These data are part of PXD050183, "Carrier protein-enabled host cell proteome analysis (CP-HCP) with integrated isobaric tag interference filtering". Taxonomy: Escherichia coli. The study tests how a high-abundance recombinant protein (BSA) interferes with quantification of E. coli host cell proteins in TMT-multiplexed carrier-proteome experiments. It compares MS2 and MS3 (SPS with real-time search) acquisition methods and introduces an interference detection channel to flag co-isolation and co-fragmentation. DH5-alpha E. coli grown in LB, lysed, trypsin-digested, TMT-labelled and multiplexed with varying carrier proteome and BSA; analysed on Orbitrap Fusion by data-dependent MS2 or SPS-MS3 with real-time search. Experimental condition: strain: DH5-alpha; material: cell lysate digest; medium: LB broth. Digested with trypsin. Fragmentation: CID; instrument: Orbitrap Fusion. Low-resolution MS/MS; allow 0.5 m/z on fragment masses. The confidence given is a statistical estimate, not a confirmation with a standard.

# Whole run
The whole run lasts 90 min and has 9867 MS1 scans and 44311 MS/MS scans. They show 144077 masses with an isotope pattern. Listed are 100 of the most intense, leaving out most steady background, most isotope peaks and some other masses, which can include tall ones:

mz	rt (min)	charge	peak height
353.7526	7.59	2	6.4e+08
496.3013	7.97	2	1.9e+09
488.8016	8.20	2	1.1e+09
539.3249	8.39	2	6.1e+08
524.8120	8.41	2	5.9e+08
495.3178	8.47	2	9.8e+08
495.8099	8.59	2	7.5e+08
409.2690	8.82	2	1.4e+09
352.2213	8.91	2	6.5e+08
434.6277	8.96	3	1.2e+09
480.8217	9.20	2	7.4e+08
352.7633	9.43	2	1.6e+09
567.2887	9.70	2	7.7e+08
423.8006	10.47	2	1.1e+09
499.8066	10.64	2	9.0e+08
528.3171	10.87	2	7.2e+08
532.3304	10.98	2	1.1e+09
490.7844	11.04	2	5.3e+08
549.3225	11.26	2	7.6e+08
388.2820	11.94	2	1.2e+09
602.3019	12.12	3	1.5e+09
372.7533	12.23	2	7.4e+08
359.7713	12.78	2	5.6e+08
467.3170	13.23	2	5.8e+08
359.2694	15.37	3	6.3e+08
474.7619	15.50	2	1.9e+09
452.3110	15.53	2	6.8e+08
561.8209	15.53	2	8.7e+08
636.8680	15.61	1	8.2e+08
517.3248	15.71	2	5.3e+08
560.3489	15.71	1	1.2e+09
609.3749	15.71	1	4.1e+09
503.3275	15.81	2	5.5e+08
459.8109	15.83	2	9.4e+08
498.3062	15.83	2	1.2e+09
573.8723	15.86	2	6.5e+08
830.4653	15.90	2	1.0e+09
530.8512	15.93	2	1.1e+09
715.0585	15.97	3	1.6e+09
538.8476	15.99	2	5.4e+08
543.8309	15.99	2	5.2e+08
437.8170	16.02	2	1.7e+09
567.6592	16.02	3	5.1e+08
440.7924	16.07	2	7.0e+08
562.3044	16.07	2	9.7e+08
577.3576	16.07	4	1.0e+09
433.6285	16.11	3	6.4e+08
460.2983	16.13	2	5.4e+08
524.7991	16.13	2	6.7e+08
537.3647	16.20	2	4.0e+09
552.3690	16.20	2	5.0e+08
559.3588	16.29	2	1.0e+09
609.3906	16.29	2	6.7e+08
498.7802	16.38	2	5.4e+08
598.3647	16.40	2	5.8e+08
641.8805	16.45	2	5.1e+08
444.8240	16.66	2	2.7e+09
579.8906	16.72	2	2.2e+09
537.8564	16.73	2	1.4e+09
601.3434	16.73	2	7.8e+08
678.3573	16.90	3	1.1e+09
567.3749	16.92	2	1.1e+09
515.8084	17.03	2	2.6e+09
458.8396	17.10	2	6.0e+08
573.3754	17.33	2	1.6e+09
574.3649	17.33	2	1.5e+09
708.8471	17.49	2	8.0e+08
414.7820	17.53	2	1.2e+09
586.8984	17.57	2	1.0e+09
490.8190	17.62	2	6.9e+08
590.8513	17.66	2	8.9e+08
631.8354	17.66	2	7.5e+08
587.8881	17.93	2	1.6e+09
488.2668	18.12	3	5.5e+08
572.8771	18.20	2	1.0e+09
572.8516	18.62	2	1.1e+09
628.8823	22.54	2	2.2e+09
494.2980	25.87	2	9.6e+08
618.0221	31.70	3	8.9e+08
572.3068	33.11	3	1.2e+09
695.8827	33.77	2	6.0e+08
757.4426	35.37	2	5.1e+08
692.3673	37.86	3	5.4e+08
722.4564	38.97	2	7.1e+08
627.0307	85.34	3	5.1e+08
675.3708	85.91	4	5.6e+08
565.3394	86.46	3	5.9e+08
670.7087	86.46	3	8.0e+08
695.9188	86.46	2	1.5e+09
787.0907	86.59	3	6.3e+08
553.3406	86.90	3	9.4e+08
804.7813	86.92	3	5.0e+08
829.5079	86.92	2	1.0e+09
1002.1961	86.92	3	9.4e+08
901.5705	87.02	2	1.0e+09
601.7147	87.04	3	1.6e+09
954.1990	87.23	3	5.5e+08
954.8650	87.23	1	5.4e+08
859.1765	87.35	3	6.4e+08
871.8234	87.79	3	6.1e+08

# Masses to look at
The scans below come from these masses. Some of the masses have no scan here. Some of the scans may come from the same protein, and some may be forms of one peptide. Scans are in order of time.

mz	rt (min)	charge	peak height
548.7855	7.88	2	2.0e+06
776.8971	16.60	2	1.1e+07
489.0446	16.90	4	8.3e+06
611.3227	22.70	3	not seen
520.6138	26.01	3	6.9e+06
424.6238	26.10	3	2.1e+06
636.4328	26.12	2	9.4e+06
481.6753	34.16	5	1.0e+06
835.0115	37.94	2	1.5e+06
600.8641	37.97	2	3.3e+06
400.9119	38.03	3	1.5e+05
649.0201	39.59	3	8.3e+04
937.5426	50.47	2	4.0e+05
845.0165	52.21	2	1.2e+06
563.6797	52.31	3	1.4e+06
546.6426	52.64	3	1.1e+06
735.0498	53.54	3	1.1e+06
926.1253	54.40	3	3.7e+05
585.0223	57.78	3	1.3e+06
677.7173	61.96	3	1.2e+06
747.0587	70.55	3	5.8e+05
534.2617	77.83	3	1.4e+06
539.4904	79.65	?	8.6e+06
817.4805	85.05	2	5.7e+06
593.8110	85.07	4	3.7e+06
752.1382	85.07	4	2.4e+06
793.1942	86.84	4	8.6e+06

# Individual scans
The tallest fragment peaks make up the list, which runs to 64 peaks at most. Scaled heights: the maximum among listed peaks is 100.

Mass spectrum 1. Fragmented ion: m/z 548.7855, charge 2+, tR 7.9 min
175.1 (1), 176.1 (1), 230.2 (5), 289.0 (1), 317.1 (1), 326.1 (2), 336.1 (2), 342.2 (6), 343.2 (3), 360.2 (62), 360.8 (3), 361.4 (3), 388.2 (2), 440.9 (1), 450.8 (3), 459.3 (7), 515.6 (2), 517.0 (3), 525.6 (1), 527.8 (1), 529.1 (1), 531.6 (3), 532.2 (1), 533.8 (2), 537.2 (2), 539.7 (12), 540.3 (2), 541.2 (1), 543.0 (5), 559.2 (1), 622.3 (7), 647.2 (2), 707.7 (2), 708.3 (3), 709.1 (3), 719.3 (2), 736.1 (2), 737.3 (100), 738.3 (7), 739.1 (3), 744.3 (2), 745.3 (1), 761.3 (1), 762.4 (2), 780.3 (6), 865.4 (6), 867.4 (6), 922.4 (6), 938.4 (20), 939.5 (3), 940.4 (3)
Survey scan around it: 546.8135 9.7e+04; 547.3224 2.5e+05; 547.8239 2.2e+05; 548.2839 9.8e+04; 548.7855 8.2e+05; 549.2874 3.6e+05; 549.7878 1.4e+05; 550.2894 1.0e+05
Labelled peaks: 175.1: y1 +R, 780.3: y7, 459.3: b3 +(tmt)-SAA, 622.3: b4 +Y, 737.3: b5 +D, 865.4: b6 +Q, 922.4: b7 +G, 342.2: y3-18, 719.3: b5-18, 360.2: y3 or a2, 539.7: p-18(2+), 738.3: b5 isotope
Peptide call: (tmt)-SAAYDQGR - confident, 99%
Protein: Soluble pyridine nucleotide transhydrogenase (sthA, P27306)

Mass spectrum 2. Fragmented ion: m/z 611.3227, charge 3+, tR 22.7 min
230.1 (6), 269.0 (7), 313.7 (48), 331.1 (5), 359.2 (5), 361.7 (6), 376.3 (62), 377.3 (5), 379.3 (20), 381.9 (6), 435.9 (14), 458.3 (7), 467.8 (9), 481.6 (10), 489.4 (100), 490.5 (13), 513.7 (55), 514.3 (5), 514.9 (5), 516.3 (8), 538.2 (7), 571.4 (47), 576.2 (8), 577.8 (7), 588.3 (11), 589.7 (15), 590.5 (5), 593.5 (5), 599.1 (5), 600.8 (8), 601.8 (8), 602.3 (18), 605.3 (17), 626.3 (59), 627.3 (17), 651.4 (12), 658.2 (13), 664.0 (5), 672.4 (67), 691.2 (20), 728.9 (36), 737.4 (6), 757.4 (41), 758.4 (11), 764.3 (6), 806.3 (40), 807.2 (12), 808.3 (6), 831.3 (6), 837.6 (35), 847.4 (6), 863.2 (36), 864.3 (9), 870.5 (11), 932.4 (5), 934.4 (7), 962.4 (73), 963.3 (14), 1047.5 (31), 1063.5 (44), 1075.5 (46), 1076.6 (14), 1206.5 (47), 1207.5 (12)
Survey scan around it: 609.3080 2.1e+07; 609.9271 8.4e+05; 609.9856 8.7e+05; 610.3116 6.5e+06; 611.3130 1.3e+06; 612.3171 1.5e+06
Labelled peaks: 376.3: y1 +K(tmt), 489.4: y2 +L, 626.3: y3 +H, 313.7: y3(2+), 757.4: y4 +M, 379.3: y4(2+), 870.5: y5 +I, 435.9: y5(2+), 513.7: y7(2+) +GV, 571.4: y8(2+) +D, 737.4: y11(2+) +GC(cam)D, 576.2: b3 +(tmt)-EGC(cam), 691.2: b4 +D, 806.3: b5 +D, 863.2: b6 +G, 962.4: b7 +V, 481.6: b7(2+), 1075.5: b8 +I, 538.2: b8(2+), 1206.5: b9 +M, 672.4: b10(2+) +H, 728.9: b11(2+) +L, 331.1: a1, 605.3: p-18(3+), 377.3: y1 isotope, 490.5: y2 isotope, 627.3: y3 isotope, 758.4: y4 isotope, 807.2: b5 isotope, 864.3: b6 isotope, 963.3: b7 isotope, 1076.6: b8 isotope, 1207.5: b9 isotope
Peptide call: (tmt)-EGC(cam)DDGVIMHLK(tmt) - confident, 99%
Protein: Soluble pyridine nucleotide transhydrogenase (sthA, P27306)

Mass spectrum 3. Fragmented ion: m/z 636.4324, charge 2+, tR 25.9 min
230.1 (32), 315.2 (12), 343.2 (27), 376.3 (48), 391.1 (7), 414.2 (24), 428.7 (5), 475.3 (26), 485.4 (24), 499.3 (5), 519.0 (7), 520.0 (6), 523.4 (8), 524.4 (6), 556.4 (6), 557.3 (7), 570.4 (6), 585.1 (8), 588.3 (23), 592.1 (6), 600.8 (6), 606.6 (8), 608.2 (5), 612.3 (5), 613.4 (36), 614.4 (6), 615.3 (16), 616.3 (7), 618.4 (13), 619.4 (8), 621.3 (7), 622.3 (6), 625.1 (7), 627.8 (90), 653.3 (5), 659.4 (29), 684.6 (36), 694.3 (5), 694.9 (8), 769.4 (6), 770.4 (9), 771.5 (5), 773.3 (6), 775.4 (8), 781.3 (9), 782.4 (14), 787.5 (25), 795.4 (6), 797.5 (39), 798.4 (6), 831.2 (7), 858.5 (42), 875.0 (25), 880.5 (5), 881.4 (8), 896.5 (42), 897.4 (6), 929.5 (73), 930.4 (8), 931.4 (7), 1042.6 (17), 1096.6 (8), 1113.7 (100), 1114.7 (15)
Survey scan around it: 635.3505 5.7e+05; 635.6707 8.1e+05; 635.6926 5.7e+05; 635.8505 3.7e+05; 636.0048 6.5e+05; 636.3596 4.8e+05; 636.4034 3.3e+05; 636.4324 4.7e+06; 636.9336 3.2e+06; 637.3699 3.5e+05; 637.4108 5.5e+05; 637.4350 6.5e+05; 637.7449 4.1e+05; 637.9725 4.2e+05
Labelled peaks: 376.3: y1 +K(tmt), 475.3: y2 +V, 588.3: y3 +L, 659.4: y4 +A, 787.5: y5 +Q, 858.5: y6 +A, 929.5: y7 +A, 343.2: b1 +(tmt)-I, 414.2: b2 +A, 485.4: b3 +A, 613.4: b4 +Q, 684.6: b5 +A, 797.5: b6 +L, 896.5: b7 +V, 570.4: y3-18, 770.4: y5-17, 315.2: a1, 627.8: p-18(2+), 614.4: b4 isotope, 771.5: y5-17 isotope, 798.4: b6 isotope, 897.4: b7 isotope, 930.4: y7 isotope
Peptide call: (tmt)-IAAQALVK(tmt) - confident, 99%
Protein: Soluble pyridine nucleotide transhydrogenase (sthA, P27306)

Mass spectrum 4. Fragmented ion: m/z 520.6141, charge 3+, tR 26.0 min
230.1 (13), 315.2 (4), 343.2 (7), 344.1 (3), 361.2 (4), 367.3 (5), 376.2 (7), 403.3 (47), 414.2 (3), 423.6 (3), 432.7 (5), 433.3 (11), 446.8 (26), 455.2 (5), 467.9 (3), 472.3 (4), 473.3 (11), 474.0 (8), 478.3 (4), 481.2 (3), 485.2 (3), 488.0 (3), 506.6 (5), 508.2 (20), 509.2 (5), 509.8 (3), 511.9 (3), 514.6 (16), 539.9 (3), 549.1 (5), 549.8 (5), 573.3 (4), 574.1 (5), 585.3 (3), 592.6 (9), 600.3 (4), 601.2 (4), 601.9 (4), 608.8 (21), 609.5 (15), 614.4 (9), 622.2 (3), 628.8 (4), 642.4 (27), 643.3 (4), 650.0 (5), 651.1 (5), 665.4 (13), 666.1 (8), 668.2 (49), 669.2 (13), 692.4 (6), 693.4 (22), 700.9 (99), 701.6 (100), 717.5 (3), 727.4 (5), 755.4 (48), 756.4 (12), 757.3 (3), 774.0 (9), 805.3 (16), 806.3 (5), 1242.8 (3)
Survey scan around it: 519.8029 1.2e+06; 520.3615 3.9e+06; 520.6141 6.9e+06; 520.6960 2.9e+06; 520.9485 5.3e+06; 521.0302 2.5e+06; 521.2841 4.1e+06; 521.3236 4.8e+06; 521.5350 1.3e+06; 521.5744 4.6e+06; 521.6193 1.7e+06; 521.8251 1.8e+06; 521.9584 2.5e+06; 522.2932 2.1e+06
Labelled peaks: 361.2: y3 +GER, 508.2: y4 +F, 668.2: y5 +C(cam), 805.3: y6 +H, 403.3: y6(2+), 601.2: y10(2+), 472.3: b2 +(tmt)-EI, 585.3: b3 +L, 642.4: b4 +G, 755.4: b5 +I, 446.8: b6(2+) +H, 600.3: b8(2+) +C(cam)F, 628.8: b9(2+) +G, 693.4: b10(2+) +E, 343.2: y3-18, 614.4: a4, 514.6: p-18(3+), 509.2: y4 isotope, 643.3: b4 isotope, 669.2: y5 isotope, 756.4: b5 isotope, 806.3: y6 isotope
Peptide call: (tmt)-EILGIHC(cam)FGER - confident, 99%
Protein: Soluble pyridine nucleotide transhydrogenase (sthA, P27306)

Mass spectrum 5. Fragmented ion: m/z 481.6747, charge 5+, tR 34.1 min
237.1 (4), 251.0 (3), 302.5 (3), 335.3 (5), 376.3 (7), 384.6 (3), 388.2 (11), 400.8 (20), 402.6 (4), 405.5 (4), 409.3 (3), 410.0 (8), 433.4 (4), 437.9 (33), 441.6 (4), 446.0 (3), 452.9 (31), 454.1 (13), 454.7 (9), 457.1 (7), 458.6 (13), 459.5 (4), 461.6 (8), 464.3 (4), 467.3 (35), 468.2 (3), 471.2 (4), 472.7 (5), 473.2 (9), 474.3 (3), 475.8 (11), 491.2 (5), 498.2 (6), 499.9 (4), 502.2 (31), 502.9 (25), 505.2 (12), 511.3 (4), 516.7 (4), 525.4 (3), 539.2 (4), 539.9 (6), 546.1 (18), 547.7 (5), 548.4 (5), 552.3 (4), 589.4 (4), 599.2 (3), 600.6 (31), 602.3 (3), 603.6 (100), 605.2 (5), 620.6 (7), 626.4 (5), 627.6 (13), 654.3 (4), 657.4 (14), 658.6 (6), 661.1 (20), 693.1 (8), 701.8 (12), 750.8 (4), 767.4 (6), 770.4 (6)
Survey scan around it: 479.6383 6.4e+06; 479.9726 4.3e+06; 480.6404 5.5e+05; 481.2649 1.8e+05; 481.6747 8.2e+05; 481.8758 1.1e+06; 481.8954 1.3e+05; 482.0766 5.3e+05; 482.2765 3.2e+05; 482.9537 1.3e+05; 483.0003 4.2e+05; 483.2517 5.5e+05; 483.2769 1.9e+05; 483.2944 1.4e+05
Labelled peaks: 388.2: y4, 654.3: y6 +EH, 767.4: y7 +L, 452.9: y8(2+) +H, 502.2: y9(2+) +V, 600.6: y11(2+) +PV, 400.8: y11(3+), 657.4: b4, 770.4: b5 +L, 454.7: b6(2+) +H, 603.6: b9(2+) +IGQ, 701.8: b11(2+) +PV, 627.6: b15(3+), 693.1: y13(2+) or b11-17(2+)
Peptide call: (tmt)-NLAELHIGQPVVHLEHGVGR - confident, 99%
Protein: Transcription-repair-coupling factor (mfd, P30958)

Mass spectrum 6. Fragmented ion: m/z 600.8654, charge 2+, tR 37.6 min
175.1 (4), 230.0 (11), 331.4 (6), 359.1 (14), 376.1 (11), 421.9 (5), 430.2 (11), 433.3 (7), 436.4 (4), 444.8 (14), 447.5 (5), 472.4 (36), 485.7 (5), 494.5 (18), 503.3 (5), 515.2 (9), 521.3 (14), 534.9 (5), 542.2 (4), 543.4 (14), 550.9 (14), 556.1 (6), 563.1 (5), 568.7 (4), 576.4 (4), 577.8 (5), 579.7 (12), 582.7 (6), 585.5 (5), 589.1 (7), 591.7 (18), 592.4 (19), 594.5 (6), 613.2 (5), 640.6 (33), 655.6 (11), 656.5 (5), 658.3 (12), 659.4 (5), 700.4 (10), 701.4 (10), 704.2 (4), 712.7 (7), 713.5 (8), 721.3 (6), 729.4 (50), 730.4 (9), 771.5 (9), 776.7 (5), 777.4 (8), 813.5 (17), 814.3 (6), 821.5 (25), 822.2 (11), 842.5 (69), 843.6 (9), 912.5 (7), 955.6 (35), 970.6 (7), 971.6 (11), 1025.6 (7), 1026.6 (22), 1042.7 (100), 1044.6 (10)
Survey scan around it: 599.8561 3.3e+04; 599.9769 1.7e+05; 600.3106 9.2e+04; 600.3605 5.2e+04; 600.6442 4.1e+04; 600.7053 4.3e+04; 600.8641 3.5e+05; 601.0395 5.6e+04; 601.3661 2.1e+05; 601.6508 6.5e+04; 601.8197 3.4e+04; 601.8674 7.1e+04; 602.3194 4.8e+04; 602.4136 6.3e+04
Labelled peaks: 175.1: y1 +R, 472.4: y4 +LLA, 658.3: y6 +GE, 771.5: y7 +L, 842.5: y8 +A, 430.2: b2 +(tmt)-EA, 543.4: b3 +L, 729.4: b5 +GE, 955.6: b7 +LL, 1026.6: b8 +A, 331.4: a1, 515.2: a3, 701.4: a5, 359.1: y3 or b1, 591.7: p-18(2+), 659.4: y6 isotope, 730.4: b5 isotope, 843.6: y8 isotope
Peptide call: (tmt)-EALGELLAR - fairly confident, 85%
Protein: Transcription-repair-coupling factor (mfd, P30958)

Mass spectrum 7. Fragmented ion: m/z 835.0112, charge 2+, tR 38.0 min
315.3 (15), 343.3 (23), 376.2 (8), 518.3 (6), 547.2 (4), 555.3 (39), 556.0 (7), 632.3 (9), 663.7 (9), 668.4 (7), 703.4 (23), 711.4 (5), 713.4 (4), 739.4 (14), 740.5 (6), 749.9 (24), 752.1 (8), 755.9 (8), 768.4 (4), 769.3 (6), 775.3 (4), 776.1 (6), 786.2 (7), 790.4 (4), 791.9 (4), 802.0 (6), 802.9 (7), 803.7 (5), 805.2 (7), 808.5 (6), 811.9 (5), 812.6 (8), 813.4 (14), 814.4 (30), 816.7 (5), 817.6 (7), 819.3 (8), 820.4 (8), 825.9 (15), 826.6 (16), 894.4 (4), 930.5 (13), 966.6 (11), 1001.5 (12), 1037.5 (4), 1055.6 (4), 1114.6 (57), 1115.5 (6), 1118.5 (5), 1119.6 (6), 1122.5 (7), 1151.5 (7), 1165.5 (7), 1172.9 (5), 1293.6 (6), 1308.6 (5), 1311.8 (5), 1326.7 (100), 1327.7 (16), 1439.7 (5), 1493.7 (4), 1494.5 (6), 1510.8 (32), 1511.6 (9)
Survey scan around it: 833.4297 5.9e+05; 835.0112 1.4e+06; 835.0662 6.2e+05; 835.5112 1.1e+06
Labelled peaks: 376.2: y1 +K(tmt), 632.3: y3 +QQ, 703.4: y4 +A, 930.5: y6 +VQ, 1001.5: y7 +A, 1114.6: y8 +L, 1326.7: y10 +PD, 663.7: y10(2+), 343.3: b1 +(tmt)-L, 555.3: b3 +PD, 668.4: b4 +L, 739.4: b5 +A, 966.6: b7 +VQ, 1037.5: b8 +A, 1293.6: b10 +QQ, 813.4: y5-18, 814.4: y5-17, 1308.6: y10-18, 315.3: a1, 711.4: a5, 825.9: p-18(2+), 740.5: b5 isotope, 1115.5: y8 isotope, 1327.7: y10 isotope
Peptide call: (tmt)-LPDLAVQAQQK(tmt) - confident, 99%
Protein: Transcription-repair-coupling factor (mfd, P30958)

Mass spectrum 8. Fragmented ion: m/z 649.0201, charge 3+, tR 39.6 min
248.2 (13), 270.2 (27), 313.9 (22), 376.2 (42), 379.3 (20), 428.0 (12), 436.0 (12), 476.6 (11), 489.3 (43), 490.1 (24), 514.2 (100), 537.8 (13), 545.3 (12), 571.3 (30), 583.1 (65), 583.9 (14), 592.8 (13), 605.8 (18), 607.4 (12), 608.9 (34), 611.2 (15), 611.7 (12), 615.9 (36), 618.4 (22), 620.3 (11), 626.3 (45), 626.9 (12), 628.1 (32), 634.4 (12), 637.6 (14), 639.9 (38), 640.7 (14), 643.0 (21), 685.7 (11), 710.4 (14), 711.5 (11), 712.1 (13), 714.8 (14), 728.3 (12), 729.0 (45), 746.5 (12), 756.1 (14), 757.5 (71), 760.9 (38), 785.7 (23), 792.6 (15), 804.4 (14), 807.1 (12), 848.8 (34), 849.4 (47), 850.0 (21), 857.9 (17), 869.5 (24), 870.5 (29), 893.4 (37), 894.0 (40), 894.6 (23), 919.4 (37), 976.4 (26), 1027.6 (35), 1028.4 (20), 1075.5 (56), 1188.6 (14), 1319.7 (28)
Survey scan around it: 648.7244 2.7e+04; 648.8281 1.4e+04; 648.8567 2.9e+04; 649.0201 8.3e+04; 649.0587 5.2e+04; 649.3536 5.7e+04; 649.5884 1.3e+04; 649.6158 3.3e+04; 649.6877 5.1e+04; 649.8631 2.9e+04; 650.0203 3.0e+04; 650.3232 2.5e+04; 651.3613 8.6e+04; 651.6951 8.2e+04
Against scan 2, the neutral mass is about 113.09 Da heavier. Recurring here: scan 2's y3, y3(2+), y4, y4(2+), y5, y5(2+), y7(2+) and y8(2+). Shifted by that mass: scan 2's b4 to 804.4 (b5 here), b5 to 919.4 (b6 here), b6 to 976.4 (b7 here), b7 to 1075.5 (b8 here), b8 to 1188.6 (b9 here).
Labelled peaks: 376.2: y1 +K(tmt), 489.3: y2 +L, 626.3: y3 +H, 313.9: y3(2+), 757.5: y4 +M, 379.3: y4(2+), 870.5: y5 +I, 436.0: y5(2+), 514.2: y7(2+) +GV, 571.3: y8(2+) +D, 804.4: b5, 919.4: b6 +D, 976.4: b7 +G, 1075.5: b8 +V, 1188.6: b9 +I, 1319.7: b10 +M, 729.0: b11(2+) +H, 643.0: p-18(3+)
Peptide call: (tmt)-IEGC(cam)DDGVIMHLK(tmt) - confident, 99%
Protein: Soluble pyridine nucleotide transhydrogenase (sthA, P27306)

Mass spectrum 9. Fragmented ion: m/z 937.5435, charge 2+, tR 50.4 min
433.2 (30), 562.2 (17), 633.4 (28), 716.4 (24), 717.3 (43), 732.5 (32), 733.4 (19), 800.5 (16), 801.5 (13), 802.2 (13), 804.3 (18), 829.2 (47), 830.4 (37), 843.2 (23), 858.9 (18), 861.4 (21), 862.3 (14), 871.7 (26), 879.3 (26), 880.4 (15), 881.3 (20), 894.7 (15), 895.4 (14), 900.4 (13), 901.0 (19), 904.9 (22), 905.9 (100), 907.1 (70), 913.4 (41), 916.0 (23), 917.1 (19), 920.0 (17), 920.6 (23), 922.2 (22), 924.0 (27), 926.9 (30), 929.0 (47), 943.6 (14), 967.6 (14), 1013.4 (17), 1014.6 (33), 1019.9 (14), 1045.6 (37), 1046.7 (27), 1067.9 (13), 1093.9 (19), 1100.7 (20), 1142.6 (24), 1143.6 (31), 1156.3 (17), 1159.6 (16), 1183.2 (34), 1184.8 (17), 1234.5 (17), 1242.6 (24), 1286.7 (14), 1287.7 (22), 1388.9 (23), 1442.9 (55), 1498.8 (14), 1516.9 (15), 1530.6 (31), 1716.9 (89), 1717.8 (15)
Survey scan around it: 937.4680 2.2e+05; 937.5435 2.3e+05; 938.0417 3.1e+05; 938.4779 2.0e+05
Labelled peaks: 433.2: y2 +GK(tmt), 562.2: y3 +E, 633.4: y4 +A, 732.5: y5 +V, 861.4: y6 +E, 1045.6: y8 +LA, 1286.7: y10 +QI, 716.4: b4, 1013.4: b7 +ILA, 1142.6: b8 +E, 1498.8: b12, 929.0: p-18(2+), 733.4: y5 isotope, 862.3: y6 isotope, 1046.7: y8 isotope
Peptide call: (tmt)-EQTQILAEVAEGK(tmt) - confident, 99%
Protein: Transcription-repair-coupling factor (mfd, P30958)

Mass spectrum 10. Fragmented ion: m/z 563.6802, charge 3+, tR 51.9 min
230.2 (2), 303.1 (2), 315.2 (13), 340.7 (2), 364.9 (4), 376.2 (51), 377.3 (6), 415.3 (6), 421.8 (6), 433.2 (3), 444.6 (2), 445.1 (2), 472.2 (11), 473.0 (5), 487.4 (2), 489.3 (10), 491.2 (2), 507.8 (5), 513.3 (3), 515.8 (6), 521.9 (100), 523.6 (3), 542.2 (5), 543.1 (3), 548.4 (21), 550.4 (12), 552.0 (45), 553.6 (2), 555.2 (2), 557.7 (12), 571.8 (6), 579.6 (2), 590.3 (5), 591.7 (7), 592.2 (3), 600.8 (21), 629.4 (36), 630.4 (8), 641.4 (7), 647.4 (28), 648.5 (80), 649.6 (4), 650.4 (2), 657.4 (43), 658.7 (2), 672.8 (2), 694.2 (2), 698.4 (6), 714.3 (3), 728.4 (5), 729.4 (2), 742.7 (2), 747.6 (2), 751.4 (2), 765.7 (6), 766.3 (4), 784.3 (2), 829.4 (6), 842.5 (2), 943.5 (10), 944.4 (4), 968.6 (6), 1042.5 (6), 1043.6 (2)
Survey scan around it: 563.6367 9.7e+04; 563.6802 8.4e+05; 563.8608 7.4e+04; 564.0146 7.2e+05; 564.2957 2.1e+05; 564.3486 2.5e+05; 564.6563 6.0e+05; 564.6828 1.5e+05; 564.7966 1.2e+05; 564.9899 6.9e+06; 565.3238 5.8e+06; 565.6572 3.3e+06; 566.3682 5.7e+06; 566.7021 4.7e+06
Labelled peaks: 376.2: y1 +K(tmt), 489.3: y2 +L, 590.3: y3 +T, 647.4: y4 +G, 542.2: b3 +(tmt)-AQI, 641.4: b4 +V, 698.4: b5 +G, 829.4: b6 +M, 415.3: b6(2+), 943.5: b7 +N, 472.2: b7(2+), 1042.5: b8 +V, 521.9: b8(2+), 550.4: b9(2+) +G, 600.8: b10(2+) +T, 657.4: b11(2+) +L, 629.4: y4-18, 728.4: y5-18, 842.5: y6-18, 648.5: b11-18(2+), 557.7: p-18(3+), 377.3: y1 isotope, 729.4: y5-18 isotope, 944.4: b7 isotope, 1043.6: b8 isotope
Peptide call: (tmt)-AQIVGMNVGTLK(tmt) - confident, 99%
Protein: Soluble pyridine nucleotide transhydrogenase (sthA, P27306)

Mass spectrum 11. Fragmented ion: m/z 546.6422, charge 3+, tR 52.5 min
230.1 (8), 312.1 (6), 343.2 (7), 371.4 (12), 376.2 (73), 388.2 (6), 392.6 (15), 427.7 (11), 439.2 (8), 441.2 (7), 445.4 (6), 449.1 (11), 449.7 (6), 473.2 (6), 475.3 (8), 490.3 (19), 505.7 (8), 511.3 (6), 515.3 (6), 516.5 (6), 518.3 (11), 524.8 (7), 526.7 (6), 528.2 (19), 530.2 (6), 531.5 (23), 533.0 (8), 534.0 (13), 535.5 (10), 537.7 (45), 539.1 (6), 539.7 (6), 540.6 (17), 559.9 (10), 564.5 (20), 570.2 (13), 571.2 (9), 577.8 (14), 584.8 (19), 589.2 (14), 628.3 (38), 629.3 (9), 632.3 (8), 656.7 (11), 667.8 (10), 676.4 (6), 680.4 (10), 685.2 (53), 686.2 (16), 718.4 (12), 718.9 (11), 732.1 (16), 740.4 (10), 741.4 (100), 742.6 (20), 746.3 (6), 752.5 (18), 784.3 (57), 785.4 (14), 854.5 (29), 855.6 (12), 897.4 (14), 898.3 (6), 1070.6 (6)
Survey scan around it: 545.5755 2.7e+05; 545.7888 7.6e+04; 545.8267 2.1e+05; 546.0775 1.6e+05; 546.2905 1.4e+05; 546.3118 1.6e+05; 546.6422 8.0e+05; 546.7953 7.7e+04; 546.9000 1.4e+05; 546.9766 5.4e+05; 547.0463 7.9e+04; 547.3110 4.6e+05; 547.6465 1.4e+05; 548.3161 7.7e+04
Labelled peaks: 312.1: y2 +HR, 441.2: y3 +E, 570.2: y4 +E, 685.2: y5 +D, 343.2: y5(2+), 784.3: y6 +V, 392.6: y6(2+), 897.4: y7 +I, 449.1: y7(2+), 505.7: y8(2+) +L, 515.3: b3 +(tmt)-DLG, 628.3: b4 +L, 741.4: b5 +L, 371.4: b5(2+), 854.5: b6 +I, 427.7: b6(2+), 540.6: p-18(3+), 629.3: b4 isotope, 686.2: y5 isotope, 742.6: b5 isotope, 785.4: y6 isotope, 855.6: b6 isotope, 898.3: y7 isotope
Peptide call: (tmt)-DLGLLIVDEEHR - confident, 99%
Protein: Transcription-repair-coupling factor (mfd, P30958)

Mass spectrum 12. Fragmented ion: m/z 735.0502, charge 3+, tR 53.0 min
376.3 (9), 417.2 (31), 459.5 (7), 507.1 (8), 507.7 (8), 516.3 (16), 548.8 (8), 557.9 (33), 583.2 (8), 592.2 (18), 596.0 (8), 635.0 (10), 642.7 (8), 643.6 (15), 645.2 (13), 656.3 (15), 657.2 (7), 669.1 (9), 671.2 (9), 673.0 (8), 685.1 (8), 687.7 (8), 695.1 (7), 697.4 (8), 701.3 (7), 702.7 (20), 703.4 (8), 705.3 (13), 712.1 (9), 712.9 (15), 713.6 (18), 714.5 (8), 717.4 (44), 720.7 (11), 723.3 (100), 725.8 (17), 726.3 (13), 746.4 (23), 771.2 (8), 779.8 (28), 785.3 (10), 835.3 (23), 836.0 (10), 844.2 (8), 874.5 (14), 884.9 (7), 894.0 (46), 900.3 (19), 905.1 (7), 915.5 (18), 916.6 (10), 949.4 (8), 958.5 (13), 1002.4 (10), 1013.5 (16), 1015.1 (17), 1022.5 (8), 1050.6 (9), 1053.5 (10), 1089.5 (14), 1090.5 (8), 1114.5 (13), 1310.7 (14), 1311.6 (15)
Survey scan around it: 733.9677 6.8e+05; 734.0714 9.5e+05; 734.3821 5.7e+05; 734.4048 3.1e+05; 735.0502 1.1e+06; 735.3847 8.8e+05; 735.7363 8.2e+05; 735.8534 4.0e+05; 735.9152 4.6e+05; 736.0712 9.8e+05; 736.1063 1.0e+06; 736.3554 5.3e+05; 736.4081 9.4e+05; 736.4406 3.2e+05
Labelled peaks: 417.2: y3 +ELR, 516.3: y4 +V, 746.4: y6 +TE, 874.5: y7 +Q, 1002.4: y8 +Q, 1089.5: y9 +S, 596.0: y10(2+) +T, 785.3: b5, 900.3: b6 +D, 1013.5: b7 +L, 1114.5: b8 +T, 557.9: b8(2+), 779.8: b12(2+), 894.0: b14(2+) +EV, 958.5: b15(2+) +E, 1015.1: b16(2+) +L, 548.8: b8-18(2+), 1311.6: b10-18, 884.9: b14-18(2+), 656.3: b4 or b10-18(2+), 1090.5: y9 isotope
Peptide call: (tmt)-EPSLEDLTSQQTEVELR - confident, 99%
Protein: Transcription-repair-coupling factor (mfd, P30958)

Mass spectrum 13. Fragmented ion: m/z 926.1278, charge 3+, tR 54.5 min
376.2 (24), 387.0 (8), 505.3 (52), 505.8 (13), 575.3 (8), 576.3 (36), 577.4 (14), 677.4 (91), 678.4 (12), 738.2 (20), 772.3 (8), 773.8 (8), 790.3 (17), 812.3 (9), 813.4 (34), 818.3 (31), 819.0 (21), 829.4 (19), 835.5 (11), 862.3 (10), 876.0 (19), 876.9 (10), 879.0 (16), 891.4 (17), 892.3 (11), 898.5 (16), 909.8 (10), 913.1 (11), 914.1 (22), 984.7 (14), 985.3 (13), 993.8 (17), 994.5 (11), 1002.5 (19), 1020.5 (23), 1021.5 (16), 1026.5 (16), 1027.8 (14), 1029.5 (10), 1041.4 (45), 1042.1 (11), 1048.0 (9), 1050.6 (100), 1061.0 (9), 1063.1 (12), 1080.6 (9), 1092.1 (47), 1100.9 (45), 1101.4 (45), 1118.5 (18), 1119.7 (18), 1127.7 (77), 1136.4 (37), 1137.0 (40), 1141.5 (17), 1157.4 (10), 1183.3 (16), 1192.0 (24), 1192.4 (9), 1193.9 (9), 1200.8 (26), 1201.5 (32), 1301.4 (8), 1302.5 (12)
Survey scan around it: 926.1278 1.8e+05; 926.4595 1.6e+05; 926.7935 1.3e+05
Labelled peaks: 376.2: y1 +K(tmt), 505.3: y2 +E, 576.3: y3 +A, 677.4: y4 +T, 790.3: y5 +L, 891.4: y6 +T, 1020.5: y7 +E, 738.2: y12(2+), 818.3: y13(2+) +C(cam), 876.0: y14(2+) +D, 1026.5: b9, 1141.5: b10 +D, 1301.4: b11 +C(cam), 829.4: b15(2+), 879.0: b16(2+) +V, 993.8: b18(2+) +ET, 1050.6: b19(2+) +L, 1100.9: b20(2+) +T, 1136.4: b21(2+) +A, 1201.5: b22(2+) +E, 1002.5: y7-18, 1041.4: b19-18(2+), 1092.1: b20-18(2+), 1192.0: b22-18(2+), 577.4: y3 isotope, 678.4: y4 isotope, 892.3: y6 isotope, 1021.5: y7 isotope
Peptide call: FVDEHTLALDC(cam)PDGSVETLTAEK(tmt) - confident, 99%
Protein: Soluble pyridine nucleotide transhydrogenase (sthA, P27306)

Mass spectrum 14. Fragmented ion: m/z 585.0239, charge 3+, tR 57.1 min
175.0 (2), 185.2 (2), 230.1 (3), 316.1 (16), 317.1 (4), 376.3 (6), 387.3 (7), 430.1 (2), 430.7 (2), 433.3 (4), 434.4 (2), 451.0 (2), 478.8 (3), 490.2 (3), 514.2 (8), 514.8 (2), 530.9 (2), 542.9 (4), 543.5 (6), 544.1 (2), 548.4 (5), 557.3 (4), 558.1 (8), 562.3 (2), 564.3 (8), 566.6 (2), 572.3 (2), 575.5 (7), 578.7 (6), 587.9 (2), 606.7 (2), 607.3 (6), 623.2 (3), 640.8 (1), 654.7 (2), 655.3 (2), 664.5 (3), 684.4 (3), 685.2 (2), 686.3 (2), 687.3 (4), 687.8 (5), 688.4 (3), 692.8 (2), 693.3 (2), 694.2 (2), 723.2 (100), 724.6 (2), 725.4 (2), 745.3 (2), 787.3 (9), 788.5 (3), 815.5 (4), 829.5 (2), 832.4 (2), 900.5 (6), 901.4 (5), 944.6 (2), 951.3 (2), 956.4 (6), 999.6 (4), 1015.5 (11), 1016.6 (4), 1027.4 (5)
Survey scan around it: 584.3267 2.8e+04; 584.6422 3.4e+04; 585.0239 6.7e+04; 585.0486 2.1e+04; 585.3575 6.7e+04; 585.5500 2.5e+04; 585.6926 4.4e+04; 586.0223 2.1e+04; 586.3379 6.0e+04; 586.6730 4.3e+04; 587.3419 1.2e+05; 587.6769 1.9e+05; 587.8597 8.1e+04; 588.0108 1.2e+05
Labelled peaks: none
Peptide call: not identified

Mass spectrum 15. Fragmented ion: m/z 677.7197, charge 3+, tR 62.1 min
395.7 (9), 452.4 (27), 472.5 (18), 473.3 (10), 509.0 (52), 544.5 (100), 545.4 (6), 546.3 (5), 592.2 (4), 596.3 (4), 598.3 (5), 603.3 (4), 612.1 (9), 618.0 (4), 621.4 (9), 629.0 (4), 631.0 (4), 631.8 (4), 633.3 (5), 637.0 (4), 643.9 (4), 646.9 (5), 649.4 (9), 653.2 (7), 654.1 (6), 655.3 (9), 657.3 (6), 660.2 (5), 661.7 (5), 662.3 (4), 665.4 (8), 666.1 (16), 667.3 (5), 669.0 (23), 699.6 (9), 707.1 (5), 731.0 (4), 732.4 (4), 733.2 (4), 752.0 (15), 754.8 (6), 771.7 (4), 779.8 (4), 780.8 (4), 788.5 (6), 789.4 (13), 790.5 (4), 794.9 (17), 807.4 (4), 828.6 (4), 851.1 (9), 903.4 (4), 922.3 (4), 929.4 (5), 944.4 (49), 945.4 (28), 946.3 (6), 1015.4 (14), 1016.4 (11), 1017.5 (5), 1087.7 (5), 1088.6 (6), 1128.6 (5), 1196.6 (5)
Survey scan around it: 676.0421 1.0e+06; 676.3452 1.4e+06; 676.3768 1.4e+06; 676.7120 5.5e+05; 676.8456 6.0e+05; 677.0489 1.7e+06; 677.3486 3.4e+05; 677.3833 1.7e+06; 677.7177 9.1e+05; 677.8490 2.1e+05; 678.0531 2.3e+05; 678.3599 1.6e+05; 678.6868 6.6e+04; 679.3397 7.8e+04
Labelled peaks: 732.4: y6, 944.4: y8 +PD, 472.5: y8(2+), 1015.4: y9 +A, 1128.6: y10 +I, 621.4: y11(2+) +L, 592.2: b4, 395.7: b6(2+) +VV, 903.4: b7 +L, 452.4: b7(2+), 509.0: b8(2+) +I, 1087.7: b9 +A, 544.5: b9(2+), 945.4: y8 isotope, 1016.4: y9 isotope
Peptide call: (tmt)-HAGPVVLIAPDMQNALR - confident, 99%
Protein: Transcription-repair-coupling factor (mfd, P30958)

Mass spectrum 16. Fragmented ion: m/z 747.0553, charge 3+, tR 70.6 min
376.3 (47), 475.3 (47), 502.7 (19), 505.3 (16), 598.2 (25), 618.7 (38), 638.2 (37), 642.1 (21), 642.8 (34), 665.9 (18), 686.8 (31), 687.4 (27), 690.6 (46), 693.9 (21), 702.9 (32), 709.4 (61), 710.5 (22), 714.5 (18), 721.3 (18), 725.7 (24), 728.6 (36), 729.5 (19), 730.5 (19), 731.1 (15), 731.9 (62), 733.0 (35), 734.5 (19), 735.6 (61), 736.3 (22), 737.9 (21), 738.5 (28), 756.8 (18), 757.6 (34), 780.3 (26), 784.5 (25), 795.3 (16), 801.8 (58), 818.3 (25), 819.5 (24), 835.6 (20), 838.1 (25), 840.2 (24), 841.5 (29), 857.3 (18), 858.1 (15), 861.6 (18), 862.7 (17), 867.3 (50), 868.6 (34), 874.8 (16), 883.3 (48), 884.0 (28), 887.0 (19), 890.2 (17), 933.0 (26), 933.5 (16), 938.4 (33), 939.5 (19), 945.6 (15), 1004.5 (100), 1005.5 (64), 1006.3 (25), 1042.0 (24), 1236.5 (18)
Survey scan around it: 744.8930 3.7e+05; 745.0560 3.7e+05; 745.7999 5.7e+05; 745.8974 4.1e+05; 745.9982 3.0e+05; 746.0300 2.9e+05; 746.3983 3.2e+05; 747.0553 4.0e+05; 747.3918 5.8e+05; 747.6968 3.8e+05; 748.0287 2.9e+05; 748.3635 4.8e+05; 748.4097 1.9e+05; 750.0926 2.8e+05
Labelled peaks: 475.3: y4, 638.2: y5 +Y, 709.4: y6 +A, 780.3: y7 +A, 867.3: y8 +S, 938.4: y9 +A, 618.7: y12(2+) +PSL, 728.6: y14(2+) +GY, 784.5: b6, 841.5: b7 +G, 686.8: b12(2+), 801.8: b15(2+) +SAA, 721.3: b13-18(2+), 1004.5: b8 or b18(2+), 710.5: y6 isotope, 939.5: y9 isotope
Peptide call: (tmt)-AVGDVIGYPSLASAAYDQGR - fairly confident, 90%
Protein: Soluble pyridine nucleotide transhydrogenase (sthA, P27306)

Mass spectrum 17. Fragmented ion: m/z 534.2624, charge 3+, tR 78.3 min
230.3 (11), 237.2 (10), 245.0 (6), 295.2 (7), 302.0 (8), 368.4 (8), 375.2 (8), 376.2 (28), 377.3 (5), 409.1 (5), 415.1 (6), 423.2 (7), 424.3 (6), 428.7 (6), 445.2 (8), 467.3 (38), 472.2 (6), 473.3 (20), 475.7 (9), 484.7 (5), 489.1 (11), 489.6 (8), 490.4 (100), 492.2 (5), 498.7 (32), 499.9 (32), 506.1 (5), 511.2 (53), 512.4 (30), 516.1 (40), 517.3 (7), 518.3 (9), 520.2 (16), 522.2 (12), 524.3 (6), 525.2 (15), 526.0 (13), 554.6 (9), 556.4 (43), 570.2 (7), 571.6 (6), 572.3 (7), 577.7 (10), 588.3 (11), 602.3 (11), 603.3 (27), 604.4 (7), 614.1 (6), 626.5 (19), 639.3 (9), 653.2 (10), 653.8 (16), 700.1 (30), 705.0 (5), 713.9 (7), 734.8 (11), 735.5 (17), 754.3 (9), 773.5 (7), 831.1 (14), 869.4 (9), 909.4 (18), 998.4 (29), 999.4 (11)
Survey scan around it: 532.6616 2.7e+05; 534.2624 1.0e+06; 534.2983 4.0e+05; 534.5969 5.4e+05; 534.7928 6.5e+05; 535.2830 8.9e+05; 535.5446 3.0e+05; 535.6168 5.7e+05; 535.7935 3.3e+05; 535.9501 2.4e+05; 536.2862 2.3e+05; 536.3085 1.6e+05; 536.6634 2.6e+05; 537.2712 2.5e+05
Labelled peaks: 375.2: y3 +SLR, 490.4: y4 +D, 603.3: y5 +I, 492.2: b2 +(tmt)-DF, 639.3: b3 +F, 754.3: b4 +D, 869.4: b5 +D, 998.4: b6 +E, 556.4: b7(2+) +I, 614.1: b8(2+) +D, 713.9: b10(2+) +SL, 472.2: y4-18, 705.0: b10-18(2+), 604.4: y5 isotope, 999.4: b6 isotope
Peptide call: (tmt)-DFFDDEIDSLR - confident, 99%
Protein: Transcription-repair-coupling factor (mfd, P30958)

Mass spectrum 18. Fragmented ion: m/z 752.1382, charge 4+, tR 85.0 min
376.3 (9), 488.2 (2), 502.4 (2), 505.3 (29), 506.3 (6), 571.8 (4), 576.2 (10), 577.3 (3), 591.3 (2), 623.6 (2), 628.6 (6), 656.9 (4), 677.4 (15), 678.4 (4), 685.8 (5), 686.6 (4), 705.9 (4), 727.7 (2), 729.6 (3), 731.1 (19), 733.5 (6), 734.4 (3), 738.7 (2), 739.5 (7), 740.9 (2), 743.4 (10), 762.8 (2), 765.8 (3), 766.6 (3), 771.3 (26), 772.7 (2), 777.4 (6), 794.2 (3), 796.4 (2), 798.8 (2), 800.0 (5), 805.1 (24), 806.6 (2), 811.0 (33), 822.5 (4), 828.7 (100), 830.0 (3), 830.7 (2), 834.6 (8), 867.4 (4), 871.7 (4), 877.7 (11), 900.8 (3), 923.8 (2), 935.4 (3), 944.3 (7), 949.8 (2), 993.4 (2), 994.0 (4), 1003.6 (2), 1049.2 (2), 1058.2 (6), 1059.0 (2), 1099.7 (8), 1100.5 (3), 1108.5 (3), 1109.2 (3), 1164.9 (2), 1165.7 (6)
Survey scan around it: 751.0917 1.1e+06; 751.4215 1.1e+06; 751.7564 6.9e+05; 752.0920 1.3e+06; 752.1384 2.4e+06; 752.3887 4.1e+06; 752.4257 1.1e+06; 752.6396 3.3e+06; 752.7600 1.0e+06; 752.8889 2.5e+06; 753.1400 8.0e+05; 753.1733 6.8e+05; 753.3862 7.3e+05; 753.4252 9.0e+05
Compared with scan 13, the neutral mass is about 229.16 Da heavier. Shared peaks include that scan's y1, y2, y3 and y4. Shifted by that mass, divided by the ion's charge: scan 13's b18(2+) to 1108.5.
Labelled peaks: 376.3: y1 +K(tmt), 505.3: y2 +E, 576.2: y3 +A, 677.4: y4 +T, 591.3: b3 +(tmt)-FVD, 765.8: b11(2+), 1058.2: b17(2+), 1108.5: b18(2+) +T, 1099.7: b18-18(2+), 506.3: y2 isotope, 577.3: y3 isotope, 678.4: y4 isotope
Peptide call: (tmt)-FVDEHTLALDC(cam)PDGSVETLTAEK(tmt) - confident, 99%
Protein: Soluble pyridine nucleotide transhydrogenase (sthA, P27306)

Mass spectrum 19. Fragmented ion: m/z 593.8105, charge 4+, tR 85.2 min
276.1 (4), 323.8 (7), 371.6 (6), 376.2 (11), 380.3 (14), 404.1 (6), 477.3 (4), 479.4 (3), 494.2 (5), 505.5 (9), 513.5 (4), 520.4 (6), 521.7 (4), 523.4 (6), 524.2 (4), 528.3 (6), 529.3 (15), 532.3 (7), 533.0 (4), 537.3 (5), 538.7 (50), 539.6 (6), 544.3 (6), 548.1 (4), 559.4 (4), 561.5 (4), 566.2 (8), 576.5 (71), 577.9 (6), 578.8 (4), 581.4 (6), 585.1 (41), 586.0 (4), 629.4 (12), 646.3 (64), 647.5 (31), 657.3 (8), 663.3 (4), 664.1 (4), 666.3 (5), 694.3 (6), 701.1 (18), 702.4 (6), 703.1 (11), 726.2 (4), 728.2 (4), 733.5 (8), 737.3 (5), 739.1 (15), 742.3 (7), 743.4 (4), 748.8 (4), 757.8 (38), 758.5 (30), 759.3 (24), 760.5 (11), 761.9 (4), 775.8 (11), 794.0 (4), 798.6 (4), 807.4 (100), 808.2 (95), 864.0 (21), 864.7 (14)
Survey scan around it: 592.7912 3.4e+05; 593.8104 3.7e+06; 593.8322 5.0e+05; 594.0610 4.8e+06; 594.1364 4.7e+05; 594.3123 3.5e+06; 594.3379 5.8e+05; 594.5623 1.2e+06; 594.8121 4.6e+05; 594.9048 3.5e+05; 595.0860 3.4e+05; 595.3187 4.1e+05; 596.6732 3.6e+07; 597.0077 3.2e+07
Labelled peaks: 532.3: y4, 646.3: y5 +N, 380.3: y6(2+) +I, 544.3: y9(2+) +DNV, 761.9: y13(2+), 657.3: y17(3+), 737.3: b5, 701.1: b11(2+), 757.8: b12(2+) +N, 807.4: b13(2+) +V, 864.0: b14(2+) +I, 376.2: a2, 523.4: a3
Peptide call: (tmt)-SSFADILNHADNVINQQTR - confident, 99%
Protein: Soluble pyridine nucleotide transhydrogenase (sthA, P27306)

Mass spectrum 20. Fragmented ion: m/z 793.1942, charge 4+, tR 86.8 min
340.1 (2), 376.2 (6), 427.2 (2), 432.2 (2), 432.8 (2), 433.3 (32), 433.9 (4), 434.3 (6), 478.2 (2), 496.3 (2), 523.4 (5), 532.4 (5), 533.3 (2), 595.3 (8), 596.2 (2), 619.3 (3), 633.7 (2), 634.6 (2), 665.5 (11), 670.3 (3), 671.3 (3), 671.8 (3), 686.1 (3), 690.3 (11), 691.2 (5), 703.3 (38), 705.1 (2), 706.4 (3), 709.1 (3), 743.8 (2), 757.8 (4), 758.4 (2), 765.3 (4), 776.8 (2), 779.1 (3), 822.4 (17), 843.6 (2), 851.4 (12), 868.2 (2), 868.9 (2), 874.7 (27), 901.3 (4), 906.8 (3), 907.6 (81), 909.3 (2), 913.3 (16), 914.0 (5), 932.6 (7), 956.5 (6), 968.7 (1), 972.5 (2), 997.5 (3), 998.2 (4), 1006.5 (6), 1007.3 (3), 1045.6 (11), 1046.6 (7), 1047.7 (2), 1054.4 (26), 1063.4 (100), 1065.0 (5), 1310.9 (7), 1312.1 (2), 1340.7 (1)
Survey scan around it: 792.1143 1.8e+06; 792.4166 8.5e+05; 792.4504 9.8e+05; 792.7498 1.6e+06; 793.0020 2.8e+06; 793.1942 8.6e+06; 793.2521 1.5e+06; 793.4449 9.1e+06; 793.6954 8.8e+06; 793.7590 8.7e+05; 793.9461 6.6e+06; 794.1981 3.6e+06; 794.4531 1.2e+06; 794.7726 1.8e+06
Labelled peaks: 376.2: y1 +K(tmt), 433.3: y2 +G, 532.4: y3 +V, 619.3: y4 +S, 706.4: y5 +S, 1045.6: y8 +PEI, 523.4: y8(2+), 690.3: b11(2+), 874.7: b15(2+), 1006.5: b17(2+) +YT, 1063.4: b18(2+) +I, 1054.4: b18-18(2+), 533.3: y3 isotope, 1046.6: y8 isotope
Peptide call: (tmt)-GEATAHLIEDIPTGIYTIPEISSVGK(tmt) - fairly confident, 90%
Protein: Soluble pyridine nucleotide transhydrogenase (sthA, P27306)

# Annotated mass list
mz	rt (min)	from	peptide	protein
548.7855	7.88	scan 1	(tmt)-SAAYDQGR	sthA
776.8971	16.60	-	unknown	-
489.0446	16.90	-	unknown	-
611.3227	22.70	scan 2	(tmt)-EGC(cam)DDGVIMHLK(tmt)	sthA
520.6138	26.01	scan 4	(tmt)-EILGIHC(cam)FGER	sthA
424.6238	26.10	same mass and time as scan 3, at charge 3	(tmt)-IAAQALVK(tmt)	sthA
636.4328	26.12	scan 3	(tmt)-IAAQALVK(tmt)	sthA
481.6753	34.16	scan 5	(tmt)-NLAELHIGQPVVHLEHGVGR	mfd
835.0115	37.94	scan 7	(tmt)-LPDLAVQAQQK(tmt)	mfd
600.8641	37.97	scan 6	(tmt)-EALGELLAR	mfd
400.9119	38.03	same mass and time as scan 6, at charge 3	(tmt)-EALGELLAR	mfd
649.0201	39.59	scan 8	(tmt)-IEGC(cam)DDGVIMHLK(tmt)	sthA
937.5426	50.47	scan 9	(tmt)-EQTQILAEVAEGK(tmt)	mfd
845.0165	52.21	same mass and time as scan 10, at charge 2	(tmt)-AQIVGMNVGTLK(tmt)	sthA
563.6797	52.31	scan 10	(tmt)-AQIVGMNVGTLK(tmt)	sthA
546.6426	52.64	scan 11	(tmt)-DLGLLIVDEEHR	mfd
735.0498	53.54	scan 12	(tmt)-EPSLEDLTSQQTEVELR	mfd
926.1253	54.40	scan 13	FVDEHTLALDC(cam)PDGSVETLTAEK(tmt)	sthA
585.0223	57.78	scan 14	unknown	-
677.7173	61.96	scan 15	(tmt)-HAGPVVLIAPDMQNALR	mfd
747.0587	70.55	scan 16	(tmt)-AVGDVIGYPSLASAAYDQGR	sthA
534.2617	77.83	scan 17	(tmt)-DFFDDEIDSLR	mfd
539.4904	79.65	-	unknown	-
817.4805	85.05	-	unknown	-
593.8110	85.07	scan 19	(tmt)-SSFADILNHADNVINQQTR	sthA
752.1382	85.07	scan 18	(tmt)-FVDEHTLALDC(cam)PDGSVETLTAEK(tmt)	sthA
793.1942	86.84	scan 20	(tmt)-GEATAHLIEDIPTGIYTIPEISSVGK(tmt)	sthA

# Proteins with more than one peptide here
- Scans 1, 2, 3, 4, 8, 10, 13, 16, 18, 19 and 20: 10 peptides of Soluble pyridine nucleotide transhydrogenase (sthA, P27306). These scans cover residues 81-99, 119-141, 243-255, 308-361, 386-397 and 406-416 of its 466 residues.
- Scans 5, 6, 7, 9, 11, 12, 15 and 17: 8 peptides of Transcription-repair-coupling factor (mfd, P30958). These scans cover residues 38-54, 183-193, 358-368, 396-404, 473-492, 691-703, 722-733 and 991-1007 of its 1148 residues.